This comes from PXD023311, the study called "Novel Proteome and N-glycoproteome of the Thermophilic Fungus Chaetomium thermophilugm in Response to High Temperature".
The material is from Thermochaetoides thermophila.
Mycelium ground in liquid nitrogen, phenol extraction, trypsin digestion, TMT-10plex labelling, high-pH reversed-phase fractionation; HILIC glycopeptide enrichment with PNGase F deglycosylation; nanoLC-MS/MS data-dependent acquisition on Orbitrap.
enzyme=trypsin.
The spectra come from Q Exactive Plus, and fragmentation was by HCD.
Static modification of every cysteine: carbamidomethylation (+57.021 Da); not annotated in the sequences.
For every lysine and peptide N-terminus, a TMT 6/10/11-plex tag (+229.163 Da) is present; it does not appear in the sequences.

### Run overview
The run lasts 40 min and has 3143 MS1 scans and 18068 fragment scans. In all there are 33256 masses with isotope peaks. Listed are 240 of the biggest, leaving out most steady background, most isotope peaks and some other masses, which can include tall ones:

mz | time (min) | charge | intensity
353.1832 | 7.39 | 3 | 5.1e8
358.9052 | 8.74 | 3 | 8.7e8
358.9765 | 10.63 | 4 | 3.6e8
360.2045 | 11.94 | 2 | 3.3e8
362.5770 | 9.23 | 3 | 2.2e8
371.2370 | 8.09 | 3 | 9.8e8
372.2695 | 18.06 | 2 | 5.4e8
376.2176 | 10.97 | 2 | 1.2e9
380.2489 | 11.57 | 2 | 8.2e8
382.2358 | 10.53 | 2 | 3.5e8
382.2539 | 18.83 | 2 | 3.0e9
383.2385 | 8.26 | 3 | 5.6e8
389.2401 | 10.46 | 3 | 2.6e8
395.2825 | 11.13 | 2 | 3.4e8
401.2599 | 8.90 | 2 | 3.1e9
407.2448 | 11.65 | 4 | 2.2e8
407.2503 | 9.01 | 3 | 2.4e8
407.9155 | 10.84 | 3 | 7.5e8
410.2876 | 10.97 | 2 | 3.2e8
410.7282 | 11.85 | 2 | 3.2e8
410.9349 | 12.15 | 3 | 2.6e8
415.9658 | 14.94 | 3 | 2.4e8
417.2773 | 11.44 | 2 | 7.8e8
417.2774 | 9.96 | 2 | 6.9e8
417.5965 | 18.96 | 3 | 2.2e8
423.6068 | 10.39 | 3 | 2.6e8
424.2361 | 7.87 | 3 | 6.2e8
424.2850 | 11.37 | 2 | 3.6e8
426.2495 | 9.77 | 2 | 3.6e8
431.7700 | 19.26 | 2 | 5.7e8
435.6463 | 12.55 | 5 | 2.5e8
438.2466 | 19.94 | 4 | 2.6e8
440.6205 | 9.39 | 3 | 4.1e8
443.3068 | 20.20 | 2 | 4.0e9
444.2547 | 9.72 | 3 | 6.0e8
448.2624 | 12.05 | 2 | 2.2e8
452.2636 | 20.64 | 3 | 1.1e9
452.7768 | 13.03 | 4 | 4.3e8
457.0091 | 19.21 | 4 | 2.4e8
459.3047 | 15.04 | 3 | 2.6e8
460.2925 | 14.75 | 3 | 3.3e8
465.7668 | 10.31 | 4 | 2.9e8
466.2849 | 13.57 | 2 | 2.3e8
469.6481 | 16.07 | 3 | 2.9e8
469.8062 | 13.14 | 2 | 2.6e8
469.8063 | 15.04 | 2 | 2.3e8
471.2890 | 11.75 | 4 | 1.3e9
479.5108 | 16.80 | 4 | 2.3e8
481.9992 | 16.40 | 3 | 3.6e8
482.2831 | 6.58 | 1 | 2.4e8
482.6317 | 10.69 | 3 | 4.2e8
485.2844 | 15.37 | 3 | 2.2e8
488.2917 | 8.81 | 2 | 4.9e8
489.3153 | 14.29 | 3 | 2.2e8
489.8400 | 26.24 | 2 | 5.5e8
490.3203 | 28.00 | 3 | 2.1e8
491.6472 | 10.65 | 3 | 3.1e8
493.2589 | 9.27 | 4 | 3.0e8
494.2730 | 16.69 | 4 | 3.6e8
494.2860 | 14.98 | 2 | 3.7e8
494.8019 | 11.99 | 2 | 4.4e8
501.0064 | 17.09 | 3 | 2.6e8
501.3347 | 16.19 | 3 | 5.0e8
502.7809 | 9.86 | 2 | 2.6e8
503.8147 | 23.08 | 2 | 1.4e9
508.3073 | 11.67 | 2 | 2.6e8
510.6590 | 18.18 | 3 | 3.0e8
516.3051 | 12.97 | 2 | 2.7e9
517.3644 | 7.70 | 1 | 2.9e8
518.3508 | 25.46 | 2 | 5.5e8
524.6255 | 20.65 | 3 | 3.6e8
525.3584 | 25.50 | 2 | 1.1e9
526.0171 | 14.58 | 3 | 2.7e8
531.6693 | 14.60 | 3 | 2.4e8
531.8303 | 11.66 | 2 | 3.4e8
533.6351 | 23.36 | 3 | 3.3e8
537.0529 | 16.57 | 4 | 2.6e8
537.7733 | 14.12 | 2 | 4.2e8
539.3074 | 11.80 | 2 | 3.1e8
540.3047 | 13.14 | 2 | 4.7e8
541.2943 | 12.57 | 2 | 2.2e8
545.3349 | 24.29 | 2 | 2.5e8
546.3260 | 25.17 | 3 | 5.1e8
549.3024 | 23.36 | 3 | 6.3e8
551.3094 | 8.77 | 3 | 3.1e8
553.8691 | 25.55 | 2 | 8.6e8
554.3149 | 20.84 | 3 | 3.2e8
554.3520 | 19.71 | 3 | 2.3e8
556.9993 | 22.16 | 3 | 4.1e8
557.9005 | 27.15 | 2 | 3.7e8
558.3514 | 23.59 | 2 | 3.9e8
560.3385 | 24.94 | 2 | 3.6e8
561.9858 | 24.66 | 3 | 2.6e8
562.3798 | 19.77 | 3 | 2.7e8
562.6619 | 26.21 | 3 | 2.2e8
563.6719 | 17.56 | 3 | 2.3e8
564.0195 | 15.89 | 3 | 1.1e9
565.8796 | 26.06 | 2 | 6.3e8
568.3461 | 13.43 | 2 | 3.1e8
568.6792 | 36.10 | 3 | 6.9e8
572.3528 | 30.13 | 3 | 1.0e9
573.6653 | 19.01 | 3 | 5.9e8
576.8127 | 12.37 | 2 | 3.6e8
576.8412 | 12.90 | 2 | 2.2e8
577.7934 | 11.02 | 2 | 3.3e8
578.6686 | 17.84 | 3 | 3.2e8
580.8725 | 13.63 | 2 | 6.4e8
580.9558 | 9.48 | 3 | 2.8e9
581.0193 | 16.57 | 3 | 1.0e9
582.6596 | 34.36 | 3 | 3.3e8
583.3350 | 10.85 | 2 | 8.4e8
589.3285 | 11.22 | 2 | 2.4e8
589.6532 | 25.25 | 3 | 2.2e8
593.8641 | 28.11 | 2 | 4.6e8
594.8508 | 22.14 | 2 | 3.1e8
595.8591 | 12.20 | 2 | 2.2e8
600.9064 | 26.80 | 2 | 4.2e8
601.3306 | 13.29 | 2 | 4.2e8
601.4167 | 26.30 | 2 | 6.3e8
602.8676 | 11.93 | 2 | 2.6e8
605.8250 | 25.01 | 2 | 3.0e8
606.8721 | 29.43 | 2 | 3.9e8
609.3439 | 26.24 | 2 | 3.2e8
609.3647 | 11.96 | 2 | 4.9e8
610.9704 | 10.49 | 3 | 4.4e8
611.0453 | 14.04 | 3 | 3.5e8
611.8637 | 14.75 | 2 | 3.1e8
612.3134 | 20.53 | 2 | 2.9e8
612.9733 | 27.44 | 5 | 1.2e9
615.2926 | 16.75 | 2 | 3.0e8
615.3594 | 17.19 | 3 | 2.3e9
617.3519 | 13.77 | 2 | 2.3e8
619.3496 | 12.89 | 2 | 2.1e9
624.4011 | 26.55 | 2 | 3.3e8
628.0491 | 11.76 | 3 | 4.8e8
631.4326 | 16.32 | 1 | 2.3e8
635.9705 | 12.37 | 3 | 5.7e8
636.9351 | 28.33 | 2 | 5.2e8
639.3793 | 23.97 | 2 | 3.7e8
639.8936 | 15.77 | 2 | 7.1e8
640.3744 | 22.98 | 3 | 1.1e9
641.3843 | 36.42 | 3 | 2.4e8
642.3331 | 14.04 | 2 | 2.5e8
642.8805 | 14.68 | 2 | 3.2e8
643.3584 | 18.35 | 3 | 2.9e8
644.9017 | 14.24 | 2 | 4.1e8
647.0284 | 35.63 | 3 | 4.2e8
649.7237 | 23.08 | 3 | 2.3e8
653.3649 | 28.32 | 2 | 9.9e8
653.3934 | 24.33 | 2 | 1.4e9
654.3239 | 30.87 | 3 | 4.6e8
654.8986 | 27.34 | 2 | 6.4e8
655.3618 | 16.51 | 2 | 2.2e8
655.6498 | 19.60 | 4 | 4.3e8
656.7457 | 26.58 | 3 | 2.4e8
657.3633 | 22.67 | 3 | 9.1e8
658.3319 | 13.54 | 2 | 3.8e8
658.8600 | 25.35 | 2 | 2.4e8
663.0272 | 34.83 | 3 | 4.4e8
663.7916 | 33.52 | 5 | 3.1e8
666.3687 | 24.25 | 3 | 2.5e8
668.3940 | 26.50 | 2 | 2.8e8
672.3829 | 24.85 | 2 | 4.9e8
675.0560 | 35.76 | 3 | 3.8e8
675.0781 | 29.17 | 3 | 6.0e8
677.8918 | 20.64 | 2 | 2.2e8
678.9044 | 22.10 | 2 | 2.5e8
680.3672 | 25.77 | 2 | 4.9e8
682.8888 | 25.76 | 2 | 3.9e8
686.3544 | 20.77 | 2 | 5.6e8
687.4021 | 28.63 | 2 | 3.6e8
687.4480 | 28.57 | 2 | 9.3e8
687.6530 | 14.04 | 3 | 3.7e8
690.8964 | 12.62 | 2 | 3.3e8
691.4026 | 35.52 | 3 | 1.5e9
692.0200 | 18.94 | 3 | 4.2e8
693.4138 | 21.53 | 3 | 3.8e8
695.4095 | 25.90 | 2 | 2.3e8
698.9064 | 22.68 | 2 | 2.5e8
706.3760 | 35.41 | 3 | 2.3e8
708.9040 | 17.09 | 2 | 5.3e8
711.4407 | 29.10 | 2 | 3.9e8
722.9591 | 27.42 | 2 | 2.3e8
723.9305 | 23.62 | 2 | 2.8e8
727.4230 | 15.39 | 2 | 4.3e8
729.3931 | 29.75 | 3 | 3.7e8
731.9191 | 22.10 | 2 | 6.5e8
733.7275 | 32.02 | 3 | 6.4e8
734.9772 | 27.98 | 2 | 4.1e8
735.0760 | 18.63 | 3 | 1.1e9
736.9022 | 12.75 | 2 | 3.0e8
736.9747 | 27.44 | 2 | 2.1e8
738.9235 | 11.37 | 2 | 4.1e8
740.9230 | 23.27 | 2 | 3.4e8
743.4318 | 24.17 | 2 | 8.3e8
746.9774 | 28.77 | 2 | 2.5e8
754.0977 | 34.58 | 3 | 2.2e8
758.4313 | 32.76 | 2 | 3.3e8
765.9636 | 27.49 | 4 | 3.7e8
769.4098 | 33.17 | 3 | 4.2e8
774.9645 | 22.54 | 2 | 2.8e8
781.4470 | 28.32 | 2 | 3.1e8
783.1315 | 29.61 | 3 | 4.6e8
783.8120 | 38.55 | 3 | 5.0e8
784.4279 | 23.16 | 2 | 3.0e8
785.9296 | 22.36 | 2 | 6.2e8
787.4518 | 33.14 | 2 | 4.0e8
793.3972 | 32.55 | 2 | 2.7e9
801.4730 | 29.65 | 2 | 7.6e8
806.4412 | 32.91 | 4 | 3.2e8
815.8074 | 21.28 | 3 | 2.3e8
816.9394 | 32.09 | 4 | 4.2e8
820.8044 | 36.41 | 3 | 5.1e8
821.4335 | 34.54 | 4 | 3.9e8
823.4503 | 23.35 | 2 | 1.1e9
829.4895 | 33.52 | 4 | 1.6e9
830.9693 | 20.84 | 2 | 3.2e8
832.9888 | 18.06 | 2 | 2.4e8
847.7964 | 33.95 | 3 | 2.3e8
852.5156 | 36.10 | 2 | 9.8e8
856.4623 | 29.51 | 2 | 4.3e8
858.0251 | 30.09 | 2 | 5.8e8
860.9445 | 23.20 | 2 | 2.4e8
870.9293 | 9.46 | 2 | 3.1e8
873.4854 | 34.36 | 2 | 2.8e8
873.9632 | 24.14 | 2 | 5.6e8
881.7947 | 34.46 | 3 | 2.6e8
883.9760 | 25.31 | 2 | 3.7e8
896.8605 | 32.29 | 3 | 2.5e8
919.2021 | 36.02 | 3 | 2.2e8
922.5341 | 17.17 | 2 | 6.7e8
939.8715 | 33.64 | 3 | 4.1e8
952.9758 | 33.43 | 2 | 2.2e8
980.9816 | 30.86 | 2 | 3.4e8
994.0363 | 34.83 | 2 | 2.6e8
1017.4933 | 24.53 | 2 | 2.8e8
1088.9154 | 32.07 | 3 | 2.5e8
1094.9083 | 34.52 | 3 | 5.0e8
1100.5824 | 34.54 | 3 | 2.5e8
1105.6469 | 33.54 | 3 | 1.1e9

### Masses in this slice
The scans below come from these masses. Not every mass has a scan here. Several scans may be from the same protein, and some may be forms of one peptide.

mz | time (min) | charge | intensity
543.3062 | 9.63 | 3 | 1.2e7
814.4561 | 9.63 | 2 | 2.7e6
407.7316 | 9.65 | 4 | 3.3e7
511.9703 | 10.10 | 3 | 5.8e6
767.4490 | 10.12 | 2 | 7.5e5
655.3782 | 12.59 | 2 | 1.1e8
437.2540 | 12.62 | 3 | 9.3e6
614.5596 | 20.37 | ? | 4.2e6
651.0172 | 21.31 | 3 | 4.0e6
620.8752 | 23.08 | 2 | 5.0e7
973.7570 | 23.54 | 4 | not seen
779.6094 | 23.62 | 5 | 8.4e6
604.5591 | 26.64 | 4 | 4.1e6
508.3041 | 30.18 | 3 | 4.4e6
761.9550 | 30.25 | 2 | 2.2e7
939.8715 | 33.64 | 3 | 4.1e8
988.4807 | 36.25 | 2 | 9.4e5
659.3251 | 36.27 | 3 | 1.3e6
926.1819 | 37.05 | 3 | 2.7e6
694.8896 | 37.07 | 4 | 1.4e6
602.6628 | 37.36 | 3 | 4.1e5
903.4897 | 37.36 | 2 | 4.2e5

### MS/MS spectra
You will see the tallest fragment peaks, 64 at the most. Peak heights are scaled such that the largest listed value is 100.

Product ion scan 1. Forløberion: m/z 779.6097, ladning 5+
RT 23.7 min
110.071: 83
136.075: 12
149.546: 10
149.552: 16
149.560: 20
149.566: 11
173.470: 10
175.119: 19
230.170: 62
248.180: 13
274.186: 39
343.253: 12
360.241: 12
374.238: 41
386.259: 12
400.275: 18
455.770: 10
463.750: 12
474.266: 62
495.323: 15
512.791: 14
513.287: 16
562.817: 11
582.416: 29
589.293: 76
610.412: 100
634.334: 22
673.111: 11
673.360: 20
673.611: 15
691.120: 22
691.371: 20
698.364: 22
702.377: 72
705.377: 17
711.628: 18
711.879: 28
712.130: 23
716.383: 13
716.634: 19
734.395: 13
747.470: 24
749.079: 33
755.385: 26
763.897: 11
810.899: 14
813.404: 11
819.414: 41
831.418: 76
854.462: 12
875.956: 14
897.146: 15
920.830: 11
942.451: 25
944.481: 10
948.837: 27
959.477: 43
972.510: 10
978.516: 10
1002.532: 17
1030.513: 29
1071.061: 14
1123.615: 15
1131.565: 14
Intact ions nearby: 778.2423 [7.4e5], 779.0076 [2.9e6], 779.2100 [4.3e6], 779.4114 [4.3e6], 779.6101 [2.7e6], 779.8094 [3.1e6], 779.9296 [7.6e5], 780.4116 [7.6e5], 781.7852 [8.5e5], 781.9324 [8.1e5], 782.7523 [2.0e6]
Proposed peptide: LGPLHYNQDQNQLHKPFAEATAQEIDAEVR selected as M+3
Posterior probability: 99%
Peak labels: y1 at 175.119 | y2 at 274.186 | y4 at 474.266 | y5 at 589.293 | y6 at 702.377 | y7 at 831.418 | y8 at 959.477 | y9 at 1030.513 | y10 at 1131.565 | y16++ at 1002.532 | y17++ at 1071.061 | b1 at 343.253 | b2 at 400.275 | b4 at 610.412 | b5 at 747.470 | b5++ at 374.238 | b6++ at 455.770 | b7++ at 512.791 | b9++ at 634.334 | b10++ at 698.364 | b11++ at 755.385 | b12++ at 819.414 | b13++ at 875.956 | b14++ at 944.481 | b15+++ at 749.079 | b19+++ at 897.146 | b20+++ at 920.830 | y7-H2O at 813.404 | y8-NH3 at 942.451 | b12-NH3++ at 810.899 | a4 at 582.416 | internal-HK at 495.323 | imm(H) at 110.071 | imm(Y) at 136.075 | cleaved tag at 230.170

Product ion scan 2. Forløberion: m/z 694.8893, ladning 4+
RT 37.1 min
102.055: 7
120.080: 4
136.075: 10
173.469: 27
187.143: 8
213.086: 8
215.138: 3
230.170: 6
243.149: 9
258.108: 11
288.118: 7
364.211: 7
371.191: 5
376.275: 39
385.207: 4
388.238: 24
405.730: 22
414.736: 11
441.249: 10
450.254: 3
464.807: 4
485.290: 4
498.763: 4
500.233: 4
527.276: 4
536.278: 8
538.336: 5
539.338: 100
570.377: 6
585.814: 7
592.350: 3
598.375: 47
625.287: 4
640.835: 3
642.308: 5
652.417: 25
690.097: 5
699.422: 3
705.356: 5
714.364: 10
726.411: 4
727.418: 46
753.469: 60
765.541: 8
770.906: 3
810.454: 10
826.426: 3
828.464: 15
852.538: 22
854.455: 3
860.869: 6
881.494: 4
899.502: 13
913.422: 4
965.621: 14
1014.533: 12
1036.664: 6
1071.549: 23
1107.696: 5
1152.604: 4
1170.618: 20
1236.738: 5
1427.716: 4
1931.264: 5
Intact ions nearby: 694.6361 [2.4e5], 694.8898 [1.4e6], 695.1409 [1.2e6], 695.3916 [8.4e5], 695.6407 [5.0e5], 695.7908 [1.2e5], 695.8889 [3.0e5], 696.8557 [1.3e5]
Proposed peptide: SAPIETADGVQEIEAALVTLYK
Posterior probability: 99%
Peak labels: y1 at 376.275 | y2 at 539.338 | y3 at 652.417 | y4 at 753.469 | y5 at 852.538 | y6 at 965.621 | y7 at 1036.664 | y8 at 1107.696 | y9 at 1236.738 | b2 at 388.238 | b3 at 485.290 | b4 at 598.375 | b5 at 727.418 | b6 at 828.464 | b7 at 899.502 | b8 at 1014.533 | b9 at 1071.549 | b10 at 1170.618 | b12 at 1427.716 | b6-H2O at 810.454 | b7-H2O at 881.494 | b10-H2O at 1152.604 | a4 at 570.377 | a5 at 699.422 | internal-TL-CO at 187.143 | internal-TL at 215.138 | internal-QE at 258.108 | internal-TAD at 288.118 | internal-QEI at 371.191 | internal-IEAA at 385.207 | internal-QEIE at 500.233 | imm(E) at 102.055 | imm(Y) at 136.075 | cleaved tag at 230.170

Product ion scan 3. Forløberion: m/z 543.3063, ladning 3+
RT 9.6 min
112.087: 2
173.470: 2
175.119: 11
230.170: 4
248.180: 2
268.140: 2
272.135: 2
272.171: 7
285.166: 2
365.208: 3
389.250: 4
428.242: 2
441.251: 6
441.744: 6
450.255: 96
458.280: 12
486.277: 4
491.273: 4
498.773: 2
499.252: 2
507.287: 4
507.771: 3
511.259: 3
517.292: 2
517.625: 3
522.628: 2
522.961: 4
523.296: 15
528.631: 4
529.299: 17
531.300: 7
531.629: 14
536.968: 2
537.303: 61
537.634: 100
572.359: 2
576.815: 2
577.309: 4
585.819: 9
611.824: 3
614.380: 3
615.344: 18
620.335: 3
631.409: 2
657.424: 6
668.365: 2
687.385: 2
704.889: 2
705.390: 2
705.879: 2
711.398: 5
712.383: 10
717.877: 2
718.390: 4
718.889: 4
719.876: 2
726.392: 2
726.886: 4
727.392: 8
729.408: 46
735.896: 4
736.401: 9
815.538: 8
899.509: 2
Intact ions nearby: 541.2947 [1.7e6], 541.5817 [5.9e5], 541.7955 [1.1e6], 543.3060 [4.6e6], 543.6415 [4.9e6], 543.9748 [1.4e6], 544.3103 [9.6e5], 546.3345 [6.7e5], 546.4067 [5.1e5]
Proposed peptide: IDRDQRPELTR
Posterior probability: 99%
Peak labels: y1 at 175.119 | y3 at 389.250 | y5 at 615.344 | y7 at 899.509 | y7++ at 450.255 | y8++ at 507.771 | y9++ at 585.819 | b2 at 458.280 | b3 at 614.380 | b4 at 729.408 | b4++ at 365.208 | b6++ at 507.287 | b8++ at 620.335 | y7-H2O++ at 441.251 | y7-NH3++ at 441.744 | y8-NH3++ at 499.252 | y9-H2O++ at 576.815 | y9-NH3++ at 577.309 | b4-H2O at 711.398 | b4-NH3 at 712.383 | b6-NH3++ at 498.773 | b8-NH3++ at 611.824 | b9-NH3++ at 668.365 | b10-H2O++ at 718.390 | b10-NH3++ at 718.889 | p-H2O+++ at 537.303 | p-NH3+++ at 537.634 | internal-DR at 272.135 | internal-QR at 285.166 | internal-QRPE at 511.259 | imm(R-NH3) at 112.087 | cleaved tag at 230.170

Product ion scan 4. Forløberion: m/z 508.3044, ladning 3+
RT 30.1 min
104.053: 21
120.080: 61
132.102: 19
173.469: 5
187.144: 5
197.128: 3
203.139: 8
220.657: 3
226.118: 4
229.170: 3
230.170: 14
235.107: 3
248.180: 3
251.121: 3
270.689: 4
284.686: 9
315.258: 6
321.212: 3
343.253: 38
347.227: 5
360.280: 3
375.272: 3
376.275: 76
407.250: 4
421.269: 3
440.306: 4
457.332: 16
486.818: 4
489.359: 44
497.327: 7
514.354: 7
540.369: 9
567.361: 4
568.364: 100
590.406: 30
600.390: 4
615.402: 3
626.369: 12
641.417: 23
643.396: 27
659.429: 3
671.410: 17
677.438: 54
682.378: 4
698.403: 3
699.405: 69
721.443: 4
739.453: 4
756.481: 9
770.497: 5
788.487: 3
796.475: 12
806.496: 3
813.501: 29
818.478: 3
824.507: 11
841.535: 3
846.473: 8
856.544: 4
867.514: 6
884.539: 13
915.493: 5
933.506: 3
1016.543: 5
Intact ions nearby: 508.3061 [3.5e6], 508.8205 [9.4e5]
Proposed peptide: LPQMFSTIK
Posterior probability: 99%
Peak labels: y1 at 376.275 | y2 at 489.359 | y3 at 590.406 | y4 at 677.438 | y5 at 824.507 | b1 at 343.253 | b2 at 440.306 | b3 at 568.364 | b4 at 699.405 | b5 at 846.473 | b6 at 933.506 | y4-H2O at 659.429 | y5-H2O at 806.496 | b4-NH3 at 682.378 | b6-H2O at 915.493 | b7-H2O at 1016.543 | a1 at 315.258 | a3 at 540.369 | a4 at 671.410 | a5 at 818.478 | internal-PQ at 226.118 | internal-FS at 235.107 | imm(M) at 104.053 | imm(F) at 120.080 | cleaved tag at 230.170

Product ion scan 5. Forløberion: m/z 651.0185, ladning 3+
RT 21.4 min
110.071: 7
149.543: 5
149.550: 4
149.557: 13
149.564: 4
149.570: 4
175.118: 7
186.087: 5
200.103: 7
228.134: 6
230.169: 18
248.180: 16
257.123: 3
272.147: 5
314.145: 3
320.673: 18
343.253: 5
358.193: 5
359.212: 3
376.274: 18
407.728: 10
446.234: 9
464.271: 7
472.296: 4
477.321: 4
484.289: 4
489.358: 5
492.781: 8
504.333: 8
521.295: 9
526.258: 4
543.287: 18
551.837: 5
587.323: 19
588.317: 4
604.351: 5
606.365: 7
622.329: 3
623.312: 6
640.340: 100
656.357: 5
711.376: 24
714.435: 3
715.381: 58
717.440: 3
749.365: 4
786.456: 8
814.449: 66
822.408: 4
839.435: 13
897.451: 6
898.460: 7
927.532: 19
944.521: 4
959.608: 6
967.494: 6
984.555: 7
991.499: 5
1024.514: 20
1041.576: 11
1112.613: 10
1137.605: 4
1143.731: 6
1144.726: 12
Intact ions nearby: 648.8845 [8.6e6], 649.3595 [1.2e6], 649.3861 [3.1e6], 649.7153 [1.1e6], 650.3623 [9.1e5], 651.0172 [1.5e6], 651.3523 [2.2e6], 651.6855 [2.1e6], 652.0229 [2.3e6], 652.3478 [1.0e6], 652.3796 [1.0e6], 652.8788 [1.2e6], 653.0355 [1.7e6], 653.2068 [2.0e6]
Proposed peptide: ELDQVLGGAQAPPPSSR
Posterior probability: 99%
Peak labels: y1 at 175.118 | y4 at 446.234 | y5 at 543.287 | y5++ at 272.147 | y6 at 640.340 | y6++ at 320.673 | y7 at 711.376 | y8 at 839.435 | y10 at 967.494 | y11 at 1024.514 | y12 at 1137.605 | b1 at 359.212 | b2 at 472.296 | b3 at 587.323 | b4 at 715.381 | b5 at 814.449 | b6 at 927.532 | b7 at 984.555 | b8 at 1041.576 | b9 at 1112.613 | y5-NH3 at 526.258 | y6-H2O at 622.329 | y6-NH3 at 623.312 | y8-NH3 at 822.408 | a5 at 786.456 | internal-GGA at 186.087 | internal-AQ at 200.103 | internal-QV at 228.134 | internal-GAQ at 257.123 | internal-GGAQ at 314.145 | cleaved tag at 230.169

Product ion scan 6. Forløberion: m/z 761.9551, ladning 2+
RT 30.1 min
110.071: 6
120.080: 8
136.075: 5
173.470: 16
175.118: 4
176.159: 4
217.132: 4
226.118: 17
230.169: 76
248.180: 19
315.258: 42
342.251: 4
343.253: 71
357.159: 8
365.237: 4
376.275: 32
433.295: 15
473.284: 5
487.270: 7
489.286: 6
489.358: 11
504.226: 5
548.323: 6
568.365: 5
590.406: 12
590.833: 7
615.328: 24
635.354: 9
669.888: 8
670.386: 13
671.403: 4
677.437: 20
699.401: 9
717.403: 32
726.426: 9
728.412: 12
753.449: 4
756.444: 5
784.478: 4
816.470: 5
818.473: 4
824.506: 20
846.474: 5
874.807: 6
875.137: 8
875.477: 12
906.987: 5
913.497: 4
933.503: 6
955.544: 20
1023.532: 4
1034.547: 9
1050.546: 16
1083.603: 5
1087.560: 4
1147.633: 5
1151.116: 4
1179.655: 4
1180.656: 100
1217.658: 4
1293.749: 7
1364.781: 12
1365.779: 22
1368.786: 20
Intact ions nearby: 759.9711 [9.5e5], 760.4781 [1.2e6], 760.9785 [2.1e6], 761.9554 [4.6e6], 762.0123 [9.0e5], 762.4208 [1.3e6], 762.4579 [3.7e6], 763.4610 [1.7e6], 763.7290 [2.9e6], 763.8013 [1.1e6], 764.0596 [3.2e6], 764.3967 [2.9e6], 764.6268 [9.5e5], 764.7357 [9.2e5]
Same neutral mass as scan 4, at another charge and at about the same time. Shared peaks include scan 4's b4, b5, b6, y1, y2, y3, y4 and y5.
Proposed peptide: LPQMFSTIK
Posterior probability: 99%
Peak labels: y1 at 376.275 | y2 at 489.358 | y3 at 590.406 | y4 at 677.437 | y5 at 824.506 | y6 at 955.544 | y7 at 1083.603 | y8 at 1180.656 | y8++ at 590.833 | b1 at 343.253 | b3 at 568.365 | b4 at 699.401 | b5 at 846.474 | b6 at 933.503 | b7 at 1034.547 | b8 at 1147.633 | a1 at 315.258 | a5 at 818.473 | internal-PQ at 226.118 | internal-PQM at 357.159 | internal-PQMF at 504.226 | imm(F) at 120.080 | cleaved tag at 230.169

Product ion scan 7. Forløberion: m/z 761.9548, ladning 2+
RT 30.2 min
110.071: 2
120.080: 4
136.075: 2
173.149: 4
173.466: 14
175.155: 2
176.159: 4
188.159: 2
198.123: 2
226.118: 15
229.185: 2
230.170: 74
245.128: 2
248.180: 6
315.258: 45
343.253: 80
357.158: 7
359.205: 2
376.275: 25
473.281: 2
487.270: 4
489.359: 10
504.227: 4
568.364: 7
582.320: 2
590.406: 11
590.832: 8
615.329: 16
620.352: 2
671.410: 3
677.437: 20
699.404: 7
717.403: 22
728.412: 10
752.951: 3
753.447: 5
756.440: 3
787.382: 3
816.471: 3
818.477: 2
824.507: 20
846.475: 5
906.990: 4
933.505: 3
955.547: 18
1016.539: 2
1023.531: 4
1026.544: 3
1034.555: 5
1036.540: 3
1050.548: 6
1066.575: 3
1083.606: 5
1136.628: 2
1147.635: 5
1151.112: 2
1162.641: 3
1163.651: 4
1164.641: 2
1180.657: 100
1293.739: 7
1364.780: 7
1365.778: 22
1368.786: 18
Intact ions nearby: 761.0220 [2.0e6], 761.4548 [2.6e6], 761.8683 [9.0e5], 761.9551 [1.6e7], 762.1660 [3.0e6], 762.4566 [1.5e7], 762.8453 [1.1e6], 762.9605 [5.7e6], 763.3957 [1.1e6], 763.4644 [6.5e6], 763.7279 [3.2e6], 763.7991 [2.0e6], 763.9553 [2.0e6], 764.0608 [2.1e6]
The same precursor as scan 6 and at about the same time. The peaks in common include scan 6's y2, y3, y4, y5, y6, y7, y8 and y8++.
Proposed peptide: LPQMFSTIK
Posterior probability: 99%
Peak labels: y1 at 376.275 | y2 at 489.359 | y3 at 590.406 | y4 at 677.437 | y5 at 824.507 | y6 at 955.547 | y7 at 1083.606 | y8 at 1180.657 | y8++ at 590.832 | b1 at 343.253 | b3 at 568.364 | b4 at 699.404 | b5 at 846.475 | b6 at 933.505 | b7 at 1034.555 | b8 at 1147.635 | y7-NH3 at 1066.575 | y8-H2O at 1162.641 | y8-NH3++ at 582.320 | b7-H2O at 1016.539 | a1 at 315.258 | a4 at 671.410 | a5 at 818.477 | p-H2O++ at 752.951 | p-NH3++ at 753.447 | internal-PQ-CO at 198.123 | internal-PQ at 226.118 | internal-PQM at 357.158 | internal-PQMF at 504.227 | imm(F) at 120.080 | cleaved tag at 230.170 | y8-H2O 13C at 1163.651

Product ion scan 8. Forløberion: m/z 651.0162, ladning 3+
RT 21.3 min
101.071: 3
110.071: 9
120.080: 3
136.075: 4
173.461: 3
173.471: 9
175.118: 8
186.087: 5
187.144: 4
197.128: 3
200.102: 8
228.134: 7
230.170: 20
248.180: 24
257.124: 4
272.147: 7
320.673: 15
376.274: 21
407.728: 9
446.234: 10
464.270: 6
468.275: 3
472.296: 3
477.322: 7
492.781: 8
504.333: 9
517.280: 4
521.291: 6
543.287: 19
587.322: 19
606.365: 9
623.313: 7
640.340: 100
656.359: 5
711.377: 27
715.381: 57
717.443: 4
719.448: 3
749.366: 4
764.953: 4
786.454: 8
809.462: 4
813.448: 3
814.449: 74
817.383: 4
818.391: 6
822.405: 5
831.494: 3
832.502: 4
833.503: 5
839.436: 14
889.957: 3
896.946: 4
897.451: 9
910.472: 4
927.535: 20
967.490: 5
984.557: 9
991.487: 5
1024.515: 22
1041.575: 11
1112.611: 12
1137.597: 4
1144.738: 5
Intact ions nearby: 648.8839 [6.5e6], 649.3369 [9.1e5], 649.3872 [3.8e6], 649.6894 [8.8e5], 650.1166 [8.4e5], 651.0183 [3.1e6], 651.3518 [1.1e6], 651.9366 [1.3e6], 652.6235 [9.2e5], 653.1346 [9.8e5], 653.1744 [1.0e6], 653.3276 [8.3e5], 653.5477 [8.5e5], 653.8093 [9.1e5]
Same precursor as scan 5 and at about the same time. The peaks in common include that scan's y5++, y6, y6++, y7, y8, y10, y11 and y12.
Proposed peptide: ELDQVLGGAQAPPPSSR
Posterior probability: 99%
Peak labels: y1 at 175.118 | y4 at 446.234 | y5 at 543.287 | y5++ at 272.147 | y6 at 640.340 | y6++ at 320.673 | y7 at 711.377 | y8 at 839.436 | y9 at 910.472 | y10 at 967.490 | y11 at 1024.515 | y12 at 1137.597 | b2 at 472.296 | b3 at 587.322 | b4 at 715.381 | b5 at 814.449 | b6 at 927.535 | b7 at 984.557 | b8 at 1041.575 | b9 at 1112.611 | y6-NH3 at 623.313 | y8-NH3 at 822.405 | a5 at 786.454 | internal-GGA at 186.087 | internal-AQ at 200.102 | internal-QV at 228.134 | internal-GAQ at 257.124 | imm(Q) at 101.071 | cleaved tag at 230.170

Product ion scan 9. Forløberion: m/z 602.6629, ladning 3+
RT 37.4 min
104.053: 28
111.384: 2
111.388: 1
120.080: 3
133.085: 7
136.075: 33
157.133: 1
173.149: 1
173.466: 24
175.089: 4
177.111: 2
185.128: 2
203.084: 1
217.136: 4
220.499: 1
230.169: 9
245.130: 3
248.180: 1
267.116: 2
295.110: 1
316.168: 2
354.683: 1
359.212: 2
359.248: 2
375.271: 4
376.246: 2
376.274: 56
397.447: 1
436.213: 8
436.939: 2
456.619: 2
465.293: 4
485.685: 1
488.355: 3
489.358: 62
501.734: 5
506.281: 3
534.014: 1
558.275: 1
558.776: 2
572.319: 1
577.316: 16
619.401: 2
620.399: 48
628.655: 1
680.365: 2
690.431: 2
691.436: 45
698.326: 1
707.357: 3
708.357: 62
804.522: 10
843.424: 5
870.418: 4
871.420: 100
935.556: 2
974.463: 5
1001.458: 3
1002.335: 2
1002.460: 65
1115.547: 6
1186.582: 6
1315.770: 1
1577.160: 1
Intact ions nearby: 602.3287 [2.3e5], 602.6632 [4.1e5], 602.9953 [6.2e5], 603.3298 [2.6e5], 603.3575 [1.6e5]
Proposed peptide: EFAMYMLAMLK
Posterior probability: 99%
Peak labels: y1 at 376.274 | y2 at 489.358 | y3 at 620.399 | y4 at 691.436 | y5 at 804.522 | y6 at 935.556 | b1 at 359.212 | b2 at 506.281 | b3 at 577.316 | b4 at 708.357 | b5 at 871.420 | b6 at 1002.460 | b7 at 1115.547 | b8 at 1186.582 | y1-NH3 at 359.248 | a4 at 680.365 | a5 at 843.424 | a6 at 974.463 | internal-LA-CO at 157.133 | internal-AM-CO at 175.089 | internal-LA at 185.128 | internal-AM at 203.084 | internal-ML-CO at 217.136 | internal-ML at 245.130 | internal-MY-CO at 267.116 | internal-MY at 295.110 | internal-MLA at 316.168 | imm(M) at 104.053 | imm(F) at 120.080 | imm(Y) at 136.075 | cleaved tag at 230.169

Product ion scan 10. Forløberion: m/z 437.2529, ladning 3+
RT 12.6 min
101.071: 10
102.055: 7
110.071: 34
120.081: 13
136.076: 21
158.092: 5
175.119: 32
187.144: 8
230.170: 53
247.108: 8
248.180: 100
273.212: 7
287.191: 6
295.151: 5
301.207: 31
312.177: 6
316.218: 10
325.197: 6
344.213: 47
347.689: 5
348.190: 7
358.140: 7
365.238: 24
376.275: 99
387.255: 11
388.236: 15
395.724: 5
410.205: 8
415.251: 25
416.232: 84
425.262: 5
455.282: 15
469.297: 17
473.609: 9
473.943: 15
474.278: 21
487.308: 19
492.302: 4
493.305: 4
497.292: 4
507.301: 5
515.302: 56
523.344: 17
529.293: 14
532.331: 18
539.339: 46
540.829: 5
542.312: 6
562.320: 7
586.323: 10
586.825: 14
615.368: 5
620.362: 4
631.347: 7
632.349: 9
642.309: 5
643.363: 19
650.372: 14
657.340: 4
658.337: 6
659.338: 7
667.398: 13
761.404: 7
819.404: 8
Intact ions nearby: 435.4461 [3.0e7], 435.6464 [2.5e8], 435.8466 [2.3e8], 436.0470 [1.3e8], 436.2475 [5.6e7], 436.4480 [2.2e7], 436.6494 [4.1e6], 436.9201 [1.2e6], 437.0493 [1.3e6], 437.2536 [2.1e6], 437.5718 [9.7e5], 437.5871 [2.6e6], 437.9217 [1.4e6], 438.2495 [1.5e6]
Proposed peptide: GEVQQYK
Posterior probability: 90%
Peak labels: y1 at 376.275 | y2 at 539.339 | y3 at 667.398 | b1 at 287.191 | b2 at 416.232 | b3 at 515.302 | b4 at 643.363 | y3-NH3 at 650.372 | b3-H2O at 497.292 | a2 at 388.236 | a3 at 487.308 | a4 at 615.368 | imm(Q) at 101.071 | imm(E) at 102.055 | imm(Y) at 136.076 | cleaved tag at 230.170

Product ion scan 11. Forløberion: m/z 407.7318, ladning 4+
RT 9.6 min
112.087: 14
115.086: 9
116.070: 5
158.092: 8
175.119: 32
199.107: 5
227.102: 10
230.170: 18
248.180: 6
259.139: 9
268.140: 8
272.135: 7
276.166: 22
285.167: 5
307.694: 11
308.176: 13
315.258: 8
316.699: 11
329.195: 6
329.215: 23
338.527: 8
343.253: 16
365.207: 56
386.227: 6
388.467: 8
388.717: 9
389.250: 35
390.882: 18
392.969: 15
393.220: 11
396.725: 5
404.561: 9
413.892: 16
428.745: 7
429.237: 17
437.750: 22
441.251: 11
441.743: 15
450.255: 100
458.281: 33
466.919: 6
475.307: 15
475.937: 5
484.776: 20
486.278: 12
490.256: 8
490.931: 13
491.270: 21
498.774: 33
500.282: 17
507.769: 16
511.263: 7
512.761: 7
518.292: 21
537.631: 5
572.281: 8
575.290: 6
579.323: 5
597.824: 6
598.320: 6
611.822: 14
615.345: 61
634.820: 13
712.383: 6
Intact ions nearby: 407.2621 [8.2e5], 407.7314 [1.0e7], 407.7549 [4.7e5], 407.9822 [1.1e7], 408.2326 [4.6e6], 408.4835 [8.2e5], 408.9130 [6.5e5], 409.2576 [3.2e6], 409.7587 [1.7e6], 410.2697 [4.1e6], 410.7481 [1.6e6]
The same neutral mass as scan 3, in a different charge state and at about the same time. Shared peaks include that scan's b2, b4++, y1, y3, y5, y7++ and y8++.
Proposed peptide: IDRDQRPELTR
Posterior probability: 99%
Peak labels: y1 at 175.119 | y2 at 276.166 | y3 at 389.250 | y4 at 518.292 | y5 at 615.345 | y5++ at 308.176 | y6++ at 386.227 | y7++ at 450.255 | y8++ at 507.769 | y9+++ at 390.882 | b1 at 343.253 | b2 at 458.281 | b3++ at 307.694 | b4++ at 365.207 | b5++ at 429.237 | b6+++ at 338.527 | b8+++ at 413.892 | y1-NH3 at 158.092 | y2-NH3 at 259.139 | y4-H2O at 500.282 | y5-NH3 at 598.320 | y7-H2O++ at 441.251 | y7-NH3++ at 441.743 | y10-NH3++ at 634.820 | b4-NH3 at 712.383 | b6-NH3++ at 498.774 | b8-NH3++ at 611.822 | a1 at 315.258 | internal-PE-CO at 199.107 | internal-PE at 227.102 | internal-DR at 272.135 | internal-QR at 285.167 | internal-QRPE at 511.263 | imm(R-NH3) at 112.087 | cleaved tag at 230.170

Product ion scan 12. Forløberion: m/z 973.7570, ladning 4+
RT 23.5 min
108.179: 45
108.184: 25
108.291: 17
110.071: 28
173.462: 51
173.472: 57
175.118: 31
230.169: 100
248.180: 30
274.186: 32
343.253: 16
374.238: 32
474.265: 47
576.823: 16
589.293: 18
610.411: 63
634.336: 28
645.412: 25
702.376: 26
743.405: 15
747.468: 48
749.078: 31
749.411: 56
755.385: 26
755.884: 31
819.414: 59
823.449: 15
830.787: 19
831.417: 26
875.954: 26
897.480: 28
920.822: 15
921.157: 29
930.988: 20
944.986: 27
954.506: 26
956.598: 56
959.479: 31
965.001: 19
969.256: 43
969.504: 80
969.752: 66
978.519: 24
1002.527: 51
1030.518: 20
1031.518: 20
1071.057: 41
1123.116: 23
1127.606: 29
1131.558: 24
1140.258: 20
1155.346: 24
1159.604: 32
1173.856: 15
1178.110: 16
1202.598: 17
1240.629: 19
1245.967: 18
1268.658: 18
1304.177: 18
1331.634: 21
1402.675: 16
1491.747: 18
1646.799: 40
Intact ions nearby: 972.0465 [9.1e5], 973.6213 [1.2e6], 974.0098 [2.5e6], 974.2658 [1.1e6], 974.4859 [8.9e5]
Proposed peptide: LGPLHYNQDQNQLHKPFAEATAQEIDAEVR selected as M+1
Posterior probability: 99%
Peak labels: y1 at 175.118 | y2 at 274.186 | y4 at 474.265 | y5 at 589.293 | y6 at 702.376 | y7 at 831.417 | y8 at 959.479 | y9 at 1030.518 | y10 at 1131.558 | y11 at 1202.598 | y12 at 1331.634 | y13 at 1402.675 | y15 at 1646.799 | y16++ at 1002.527 | y17++ at 1071.057 | y18++ at 1127.606 | b1 at 343.253 | b4 at 610.411 | b5 at 747.468 | b5++ at 374.238 | b8++ at 576.823 | b9++ at 634.336 | b11++ at 755.385 | b12++ at 819.414 | b13++ at 875.954 | b15++ at 1123.116 | b15+++ at 749.078 | b20+++ at 920.822 | b21+++ at 954.506 | y21-NH3++ at 1304.177 | b11-H2O at 1491.747 | p-NH3++++ at 969.256 | imm(H) at 110.071 | cleaved tag at 230.169 | b15+++ 13C at 749.411 | b11++ 13C at 755.884 | b20+++ 13C at 921.157 | p-NH3++++ 13C at 969.504 | p-NH3++++ 13C2 at 969.752 | y9 13C at 1031.518

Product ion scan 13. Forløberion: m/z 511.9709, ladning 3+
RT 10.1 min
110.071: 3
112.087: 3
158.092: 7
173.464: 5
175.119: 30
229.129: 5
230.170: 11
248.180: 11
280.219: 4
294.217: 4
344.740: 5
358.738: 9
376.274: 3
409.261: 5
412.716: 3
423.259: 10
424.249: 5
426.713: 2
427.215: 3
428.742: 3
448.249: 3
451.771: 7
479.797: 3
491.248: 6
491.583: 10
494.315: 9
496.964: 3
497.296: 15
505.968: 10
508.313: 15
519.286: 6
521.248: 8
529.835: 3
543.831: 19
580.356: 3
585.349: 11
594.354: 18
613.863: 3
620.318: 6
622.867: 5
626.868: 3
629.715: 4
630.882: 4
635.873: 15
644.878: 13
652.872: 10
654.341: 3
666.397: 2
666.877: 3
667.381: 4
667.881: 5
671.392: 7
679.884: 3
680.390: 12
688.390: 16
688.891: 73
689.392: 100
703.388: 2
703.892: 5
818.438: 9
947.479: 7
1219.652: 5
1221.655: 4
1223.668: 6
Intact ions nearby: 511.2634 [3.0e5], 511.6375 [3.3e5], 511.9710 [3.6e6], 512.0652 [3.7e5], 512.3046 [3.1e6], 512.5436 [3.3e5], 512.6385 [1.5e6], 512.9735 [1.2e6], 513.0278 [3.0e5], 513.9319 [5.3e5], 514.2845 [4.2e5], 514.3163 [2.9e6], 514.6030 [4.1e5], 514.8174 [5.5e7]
Proposed peptide: KEEGLATTAR
Posterior probability: 99%
Peak labels: y1 at 175.119 | y4 at 448.249 | y5 at 519.286 | y7 at 689.392 | y8 at 818.438 | y9 at 947.479 | b1++ at 294.217 | b2++ at 358.738 | b3++ at 423.259 | b4++ at 451.771 | b5++ at 508.313 | b6++ at 543.831 | b7++ at 594.354 | b8++ at 644.878 | b9++ at 680.390 | y1-NH3 at 158.092 | y2-NH3 at 229.129 | b7-H2O++ at 585.349 | b8-H2O++ at 635.873 | p-H2O+++ at 505.968 | imm(R-NH3) at 112.087 | cleaved tag at 230.170

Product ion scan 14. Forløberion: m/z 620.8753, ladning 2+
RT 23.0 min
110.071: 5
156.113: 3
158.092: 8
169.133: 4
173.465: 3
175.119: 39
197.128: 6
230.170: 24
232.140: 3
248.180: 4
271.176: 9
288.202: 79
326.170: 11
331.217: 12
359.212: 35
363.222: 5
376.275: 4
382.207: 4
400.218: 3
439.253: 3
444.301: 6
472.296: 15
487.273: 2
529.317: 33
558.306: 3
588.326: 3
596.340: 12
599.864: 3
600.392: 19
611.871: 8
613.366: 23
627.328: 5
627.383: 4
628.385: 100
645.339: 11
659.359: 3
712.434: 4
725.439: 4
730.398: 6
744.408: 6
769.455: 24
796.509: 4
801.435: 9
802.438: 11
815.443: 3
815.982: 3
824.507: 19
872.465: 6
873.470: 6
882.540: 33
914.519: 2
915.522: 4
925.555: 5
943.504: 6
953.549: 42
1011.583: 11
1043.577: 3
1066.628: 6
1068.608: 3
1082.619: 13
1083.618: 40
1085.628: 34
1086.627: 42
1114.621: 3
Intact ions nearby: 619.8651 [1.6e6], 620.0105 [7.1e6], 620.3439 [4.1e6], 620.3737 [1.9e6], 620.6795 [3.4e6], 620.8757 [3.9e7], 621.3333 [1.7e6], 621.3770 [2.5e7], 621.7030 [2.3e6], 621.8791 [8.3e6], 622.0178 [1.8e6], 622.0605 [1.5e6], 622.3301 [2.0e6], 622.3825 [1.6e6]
Proposed peptide: EIGVPVELR
Posterior probability: 99%
Peak labels: y1 at 175.119 | y2 at 288.202 | y5 at 613.366 | y6 at 712.434 | y7 at 769.455 | y8 at 882.540 | b1 at 359.212 | b2 at 472.296 | b3 at 529.317 | b4 at 628.385 | b5 at 725.439 | b6 at 824.507 | b7 at 953.549 | b8 at 1066.628 | y1-NH3 at 158.092 | y2-NH3 at 271.176 | y3-NH3 at 400.218 | y5-NH3 at 596.340 | a1 at 331.217 | a2 at 444.301 | a4 at 600.392 | a6 at 796.509 | a7 at 925.555 | p-H2O++ at 611.871 | internal-VP-CO at 169.133 | internal-VP at 197.128 | internal-PVE at 326.170 | internal-PVEL at 439.253 | cleaved tag at 230.170

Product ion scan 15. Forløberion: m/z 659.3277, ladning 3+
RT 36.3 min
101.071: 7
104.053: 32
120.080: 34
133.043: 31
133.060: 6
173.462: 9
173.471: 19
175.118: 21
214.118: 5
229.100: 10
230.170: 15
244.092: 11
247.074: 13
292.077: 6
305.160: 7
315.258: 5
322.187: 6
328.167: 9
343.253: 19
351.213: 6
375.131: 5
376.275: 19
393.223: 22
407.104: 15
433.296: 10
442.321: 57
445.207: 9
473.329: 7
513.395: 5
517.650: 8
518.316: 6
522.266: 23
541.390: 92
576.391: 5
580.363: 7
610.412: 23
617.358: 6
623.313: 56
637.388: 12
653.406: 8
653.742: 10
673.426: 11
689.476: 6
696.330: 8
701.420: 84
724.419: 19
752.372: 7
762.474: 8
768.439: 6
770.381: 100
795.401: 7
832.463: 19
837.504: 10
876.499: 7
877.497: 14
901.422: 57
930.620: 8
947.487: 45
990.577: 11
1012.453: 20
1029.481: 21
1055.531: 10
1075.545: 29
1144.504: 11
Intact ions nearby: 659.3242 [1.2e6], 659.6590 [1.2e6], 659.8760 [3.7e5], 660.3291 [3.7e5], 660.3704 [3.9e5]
Proposed peptide: LVVCMDQMFTEAFR
Posterior probability: 99%
Peak labels: y1 at 175.118 | y2 at 322.187 | y3 at 393.223 | y4 at 522.266 | y5 at 623.313 | y6 at 770.381 | y7 at 901.422 | y8 at 1029.481 | y9 at 1144.504 | b1 at 343.253 | b2 at 442.321 | b3 at 541.390 | b4 at 701.420 | b5 at 832.463 | b6 at 947.487 | b7 at 1075.545 | y2-NH3 at 305.160 | y6-H2O at 752.372 | y8-NH3 at 1012.453 | a1 at 315.258 | a3 at 513.395 | a4 at 673.426 | internal-DQ at 244.092 | internal-MD at 247.074 | internal-CM at 292.077 | internal-MDQ at 375.131 | internal-CMD at 407.104 | imm(Q) at 101.071 | imm(M) at 104.053 | imm(F) at 120.080 | imm(C(cam)) at 133.043 | cleaved tag at 230.170

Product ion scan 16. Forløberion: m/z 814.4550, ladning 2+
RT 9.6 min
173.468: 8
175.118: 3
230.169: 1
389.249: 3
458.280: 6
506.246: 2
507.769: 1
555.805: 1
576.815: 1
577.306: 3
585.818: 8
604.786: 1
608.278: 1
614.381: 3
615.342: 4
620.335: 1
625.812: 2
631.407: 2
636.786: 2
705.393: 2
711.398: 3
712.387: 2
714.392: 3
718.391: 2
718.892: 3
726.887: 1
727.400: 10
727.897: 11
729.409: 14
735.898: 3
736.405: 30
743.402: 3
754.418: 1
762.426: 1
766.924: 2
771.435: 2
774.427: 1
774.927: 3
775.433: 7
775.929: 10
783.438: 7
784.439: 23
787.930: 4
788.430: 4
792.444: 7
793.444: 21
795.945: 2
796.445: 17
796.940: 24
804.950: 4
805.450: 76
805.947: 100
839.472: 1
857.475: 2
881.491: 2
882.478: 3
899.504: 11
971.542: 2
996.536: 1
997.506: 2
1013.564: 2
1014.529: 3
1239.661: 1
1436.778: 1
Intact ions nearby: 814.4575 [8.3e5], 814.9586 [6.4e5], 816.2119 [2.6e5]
The same neutral mass as scan 3, in a different charge state and at about the same time. The peaks in common include scan 3's b4, b8++, y1, y3, y5, y7, y8++ and y9++.
Proposed peptide: IDRDQRPELTR
Posterior probability: 99%
Peak labels: y1 at 175.118 | y3 at 389.249 | y5 at 615.342 | y7 at 899.504 | y8 at 1014.529 | y8++ at 507.769 | y9++ at 585.818 | b2 at 458.280 | b3 at 614.381 | b4 at 729.409 | b6 at 1013.564 | b8 at 1239.661 | b8++ at 620.335 | b10++ at 727.400 | y6-NH3 at 754.418 | y7-H2O at 881.491 | y7-NH3 at 882.478 | y8-NH3 at 997.506 | y9-H2O++ at 576.815 | y9-NH3++ at 577.306 | b4-H2O at 711.398 | b4-NH3 at 712.387 | b6-NH3 at 996.536 | b10-NH3 at 1436.778 | b10-H2O++ at 718.391 | b10-NH3++ at 718.892 | p-H2O++ at 805.450 | p-NH3++ at 805.947 | cleaved tag at 230.169 | b10++ 13C at 727.897

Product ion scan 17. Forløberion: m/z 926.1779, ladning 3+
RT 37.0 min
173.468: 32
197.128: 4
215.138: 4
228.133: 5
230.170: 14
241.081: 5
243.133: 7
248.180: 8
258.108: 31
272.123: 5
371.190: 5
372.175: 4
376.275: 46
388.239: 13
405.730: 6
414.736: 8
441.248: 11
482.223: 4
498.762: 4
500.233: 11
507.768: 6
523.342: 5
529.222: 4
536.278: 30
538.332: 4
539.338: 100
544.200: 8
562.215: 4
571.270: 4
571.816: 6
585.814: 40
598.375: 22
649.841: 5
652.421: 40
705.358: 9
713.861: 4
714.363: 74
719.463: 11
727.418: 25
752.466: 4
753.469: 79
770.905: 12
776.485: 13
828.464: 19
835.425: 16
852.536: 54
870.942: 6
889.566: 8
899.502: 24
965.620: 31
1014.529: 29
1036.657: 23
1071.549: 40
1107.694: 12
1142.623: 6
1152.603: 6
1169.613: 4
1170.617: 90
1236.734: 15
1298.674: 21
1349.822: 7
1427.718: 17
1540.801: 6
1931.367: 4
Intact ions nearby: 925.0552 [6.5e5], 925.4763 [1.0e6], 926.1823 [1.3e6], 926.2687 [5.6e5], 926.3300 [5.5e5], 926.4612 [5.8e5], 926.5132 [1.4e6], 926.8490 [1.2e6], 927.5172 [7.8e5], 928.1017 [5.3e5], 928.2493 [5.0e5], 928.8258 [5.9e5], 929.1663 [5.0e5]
Same neutral mass as scan 2, at another charge and at about the same time. Shared peaks include scan 2's y2, y3, y4, y5, y6, y7, y8 and y9.
Proposed peptide: SAPIETADGVQEIEAALVTLYK
Posterior probability: 99%
Peak labels: y1 at 376.275 | y2 at 539.338 | y3 at 652.421 | y4 at 753.469 | y5 at 852.536 | y6 at 965.620 | y7 at 1036.657 | y8 at 1107.694 | y9 at 1236.734 | y10 at 1349.822 | b2 at 388.239 | b4 at 598.375 | b5 at 727.418 | b6 at 828.464 | b7 at 899.502 | b8 at 1014.529 | b9 at 1071.549 | b10 at 1170.617 | b11 at 1298.674 | b12 at 1427.718 | b13 at 1540.801 | b10-H2O at 1152.603 | a10 at 1142.623 | internal-TL-H2O at 197.128 | internal-TL at 215.138 | internal-VQ at 228.133 | internal-IE at 243.133 | internal-QE at 258.108 | internal-DGV at 272.123 | internal-QEI at 371.190 | internal-EIE at 372.175 | internal-QEIE at 500.233 | cleaved tag at 230.170

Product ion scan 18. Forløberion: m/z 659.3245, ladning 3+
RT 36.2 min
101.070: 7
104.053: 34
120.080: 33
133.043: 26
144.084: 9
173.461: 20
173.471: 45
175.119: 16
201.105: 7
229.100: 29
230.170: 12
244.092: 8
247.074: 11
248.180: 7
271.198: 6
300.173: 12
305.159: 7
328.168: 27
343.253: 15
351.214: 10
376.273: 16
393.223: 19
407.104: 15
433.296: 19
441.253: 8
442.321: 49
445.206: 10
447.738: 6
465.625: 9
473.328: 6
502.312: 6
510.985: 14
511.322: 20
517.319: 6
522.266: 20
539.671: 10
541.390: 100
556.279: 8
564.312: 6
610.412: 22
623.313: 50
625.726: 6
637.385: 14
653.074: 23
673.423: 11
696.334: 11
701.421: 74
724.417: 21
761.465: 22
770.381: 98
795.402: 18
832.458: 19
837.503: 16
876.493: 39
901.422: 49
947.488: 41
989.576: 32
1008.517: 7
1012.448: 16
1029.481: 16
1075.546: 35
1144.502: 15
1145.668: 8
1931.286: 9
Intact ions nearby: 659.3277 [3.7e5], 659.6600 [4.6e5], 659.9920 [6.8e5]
The same precursor as scan 15 and at about the same time. The peaks in common include scan 15's y1, y3, y4, y5, y6, y7, y8 and y9.
Proposed peptide: LVVCMDQMFTEAFR
Posterior probability: 99%
Peak labels: y1 at 175.119 | y3 at 393.223 | y4 at 522.266 | y5 at 623.313 | y6 at 770.381 | y7 at 901.422 | y8 at 1029.481 | y9 at 1144.502 | b1 at 343.253 | b2 at 442.321 | b3 at 541.390 | b4 at 701.421 | b5 at 832.458 | b6 at 947.488 | b7 at 1075.546 | y2-NH3 at 305.159 | y8-NH3 at 1012.448 | a4 at 673.423 | internal-DQ at 244.092 | internal-MD at 247.074 | internal-CMD at 407.104 | imm(Q) at 101.070 | imm(M) at 104.053 | imm(F) at 120.080 | imm(C(cam)) at 133.043 | cleaved tag at 230.170

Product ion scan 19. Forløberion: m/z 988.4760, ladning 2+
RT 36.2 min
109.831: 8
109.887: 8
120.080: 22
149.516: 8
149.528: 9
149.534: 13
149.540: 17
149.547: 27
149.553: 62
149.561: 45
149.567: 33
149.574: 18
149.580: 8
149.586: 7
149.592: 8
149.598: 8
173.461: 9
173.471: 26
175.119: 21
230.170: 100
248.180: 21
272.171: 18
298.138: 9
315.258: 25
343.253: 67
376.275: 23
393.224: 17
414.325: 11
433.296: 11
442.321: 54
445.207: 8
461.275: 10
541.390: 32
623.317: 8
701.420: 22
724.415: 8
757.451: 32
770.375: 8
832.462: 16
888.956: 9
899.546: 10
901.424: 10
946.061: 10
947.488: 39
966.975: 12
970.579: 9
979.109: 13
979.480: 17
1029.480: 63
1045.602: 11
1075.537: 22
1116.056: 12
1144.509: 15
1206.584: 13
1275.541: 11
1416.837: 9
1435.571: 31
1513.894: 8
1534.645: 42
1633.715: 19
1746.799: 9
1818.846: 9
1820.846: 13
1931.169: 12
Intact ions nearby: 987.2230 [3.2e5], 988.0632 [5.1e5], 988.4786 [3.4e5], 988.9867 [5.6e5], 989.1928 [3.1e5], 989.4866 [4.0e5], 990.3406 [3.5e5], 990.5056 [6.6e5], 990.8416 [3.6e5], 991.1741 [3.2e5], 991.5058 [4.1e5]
The same neutral mass as scan 18, at another charge and at about the same time. Shared peaks include that scan's b7, y1, y3, y5, y6, y7, y8 and y9.
Proposed peptide: LVVCMDQMFTEAFR
Posterior probability: 90%
Peak labels: y1 at 175.119 | y3 at 393.224 | y5 at 623.317 | y6 at 770.375 | y7 at 901.424 | y8 at 1029.480 | y9 at 1144.509 | y10 at 1275.541 | y11 at 1435.571 | y12 at 1534.645 | y13 at 1633.715 | b1 at 343.253 | b2 at 442.321 | b3 at 541.390 | b4 at 701.420 | b5 at 832.462 | b6 at 947.488 | b7 at 1075.537 | b8 at 1206.584 | a1 at 315.258 | a2 at 414.325 | p-H2O++ at 979.480 | imm(F) at 120.080 | cleaved tag at 230.170

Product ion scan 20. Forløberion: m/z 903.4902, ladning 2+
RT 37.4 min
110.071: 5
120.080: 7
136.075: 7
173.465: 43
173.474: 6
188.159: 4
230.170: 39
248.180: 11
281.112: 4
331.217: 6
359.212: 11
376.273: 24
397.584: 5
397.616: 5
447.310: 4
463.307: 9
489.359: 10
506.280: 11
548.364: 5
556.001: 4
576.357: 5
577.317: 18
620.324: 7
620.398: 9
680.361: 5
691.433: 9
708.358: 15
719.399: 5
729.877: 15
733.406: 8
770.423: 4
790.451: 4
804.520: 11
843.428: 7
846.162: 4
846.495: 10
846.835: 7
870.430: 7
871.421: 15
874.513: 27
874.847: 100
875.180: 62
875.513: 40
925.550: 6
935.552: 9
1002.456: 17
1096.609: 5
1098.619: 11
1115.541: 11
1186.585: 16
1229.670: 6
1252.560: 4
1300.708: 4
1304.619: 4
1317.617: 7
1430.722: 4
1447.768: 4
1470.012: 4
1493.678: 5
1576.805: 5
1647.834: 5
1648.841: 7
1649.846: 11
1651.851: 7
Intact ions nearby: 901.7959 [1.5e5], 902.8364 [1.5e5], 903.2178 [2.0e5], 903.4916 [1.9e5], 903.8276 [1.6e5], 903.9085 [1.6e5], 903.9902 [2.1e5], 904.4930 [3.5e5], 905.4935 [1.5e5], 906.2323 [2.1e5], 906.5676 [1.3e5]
The same neutral mass as scan 9, at another charge and at about the same time. Recurring here: scan 9's b7, b8, y1, y2, y3, y4, y5 and y6.
Proposed peptide: EFAMYMLAMLK
Posterior probability: 99%
Peak labels: y1 at 376.273 | y2 at 489.359 | y3 at 620.398 | y4 at 691.433 | y5 at 804.520 | y6 at 935.552 | y7 at 1098.619 | y8 at 1229.670 | y9 at 1300.708 | y10 at 1447.768 | b1 at 359.212 | b2 at 506.280 | b3 at 577.317 | b4 at 708.358 | b5 at 871.421 | b6 at 1002.456 | b7 at 1115.541 | b8 at 1186.585 | b9 at 1317.617 | b10 at 1430.722 | a1 at 331.217 | a4 at 680.361 | a5 at 843.428 | imm(F) at 120.080 | imm(Y) at 136.075 | cleaved tag at 230.170

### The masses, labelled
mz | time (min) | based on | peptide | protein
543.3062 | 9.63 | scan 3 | IDRDQRPELTR | Putative ER to golgi transport protein (G0S2F3)
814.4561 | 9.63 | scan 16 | IDRDQRPELTR | Putative ER to golgi transport protein (G0S2F3)
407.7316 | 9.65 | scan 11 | IDRDQRPELTR | Putative ER to golgi transport protein (G0S2F3)
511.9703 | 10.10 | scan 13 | KEEGLATTAR | Putative exocyst complex component sec3 protein (G0S8T7)
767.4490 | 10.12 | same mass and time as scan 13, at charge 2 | KEEGLATTAR | Putative exocyst complex component sec3 protein (G0S8T7)
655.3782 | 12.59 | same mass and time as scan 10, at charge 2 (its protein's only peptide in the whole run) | GEVQQYK | C-8 sterol isomerase (G0SE32) (rests on one peptide)
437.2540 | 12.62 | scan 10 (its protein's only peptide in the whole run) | GEVQQYK | C-8 sterol isomerase (G0SE32) (rests on one peptide)
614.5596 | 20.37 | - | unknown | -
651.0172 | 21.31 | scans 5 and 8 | ELDQVLGGAQAPPPSSR | Putative exocyst complex component sec3 protein (G0S8T7)
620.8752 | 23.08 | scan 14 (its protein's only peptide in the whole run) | EIGVPVELR | Mitochondrial respiratory chain complexes assembly protein rca1-like protein (G0S820) (rests on one peptide)
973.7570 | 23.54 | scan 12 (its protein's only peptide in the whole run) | LGPLHYNQDQNQLHKPFAEATAQEIDAEVR selected as M+1 | Mitochondrial respiratory chain complexes assembly protein rca1-like protein (G0S820) (rests on one peptide)
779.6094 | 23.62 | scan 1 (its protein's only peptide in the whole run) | LGPLHYNQDQNQLHKPFAEATAQEIDAEVR selected as M+3 | Mitochondrial respiratory chain complexes assembly protein rca1-like protein (G0S820) (rests on one peptide)
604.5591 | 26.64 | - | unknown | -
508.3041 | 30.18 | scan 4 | LPQMFSTIK | Putative ER to golgi transport protein (G0S2F3)
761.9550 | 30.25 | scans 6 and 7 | LPQMFSTIK | Putative ER to golgi transport protein (G0S2F3)
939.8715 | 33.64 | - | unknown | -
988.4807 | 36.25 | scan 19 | LVVCMDQMFTEAFR | Putative exocyst complex component sec3 protein (G0S8T7)
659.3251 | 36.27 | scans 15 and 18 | LVVCMDQMFTEAFR | Putative exocyst complex component sec3 protein (G0S8T7)
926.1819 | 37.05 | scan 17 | SAPIETADGVQEIEAALVTLYK | Putative exocyst complex component sec3 protein (G0S8T7)
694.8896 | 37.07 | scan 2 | SAPIETADGVQEIEAALVTLYK | Putative exocyst complex component sec3 protein (G0S8T7)
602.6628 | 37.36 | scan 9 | EFAMYMLAMLK | Putative ER to golgi transport protein (G0S2F3)
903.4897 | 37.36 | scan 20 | EFAMYMLAMLK | Putative ER to golgi transport protein (G0S2F3)

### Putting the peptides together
- Scans 1, 12 and 14: 2 peptides of Mitochondrial respiratory chain complexes assembly protein rca1-like protein (CTHT_0029080, G0S820, Chaetomium thermophilum). These scans cover residues 112-120 and 822-851 of its 953 residues.
- Scans 2, 5, 8, 13, 15, 17, 18 and 19: 4 peptides of Putative exocyst complex component sec3 protein (CTHT_0043330, G0S8T7, Chaetomium thermophilum). These scans cover residues 172-188, 752-773, 826-839 and 934-943 of its 1438 residues.
- Scans 3, 4, 6, 7, 9, 11, 16 and 20: 3 peptides of Putative ER to golgi transport protein (CTHT_0017030, G0S2F3, Chaetomium thermophilum). These scans cover residues 318-328, 461-469 and 762-772 of its 992 residues.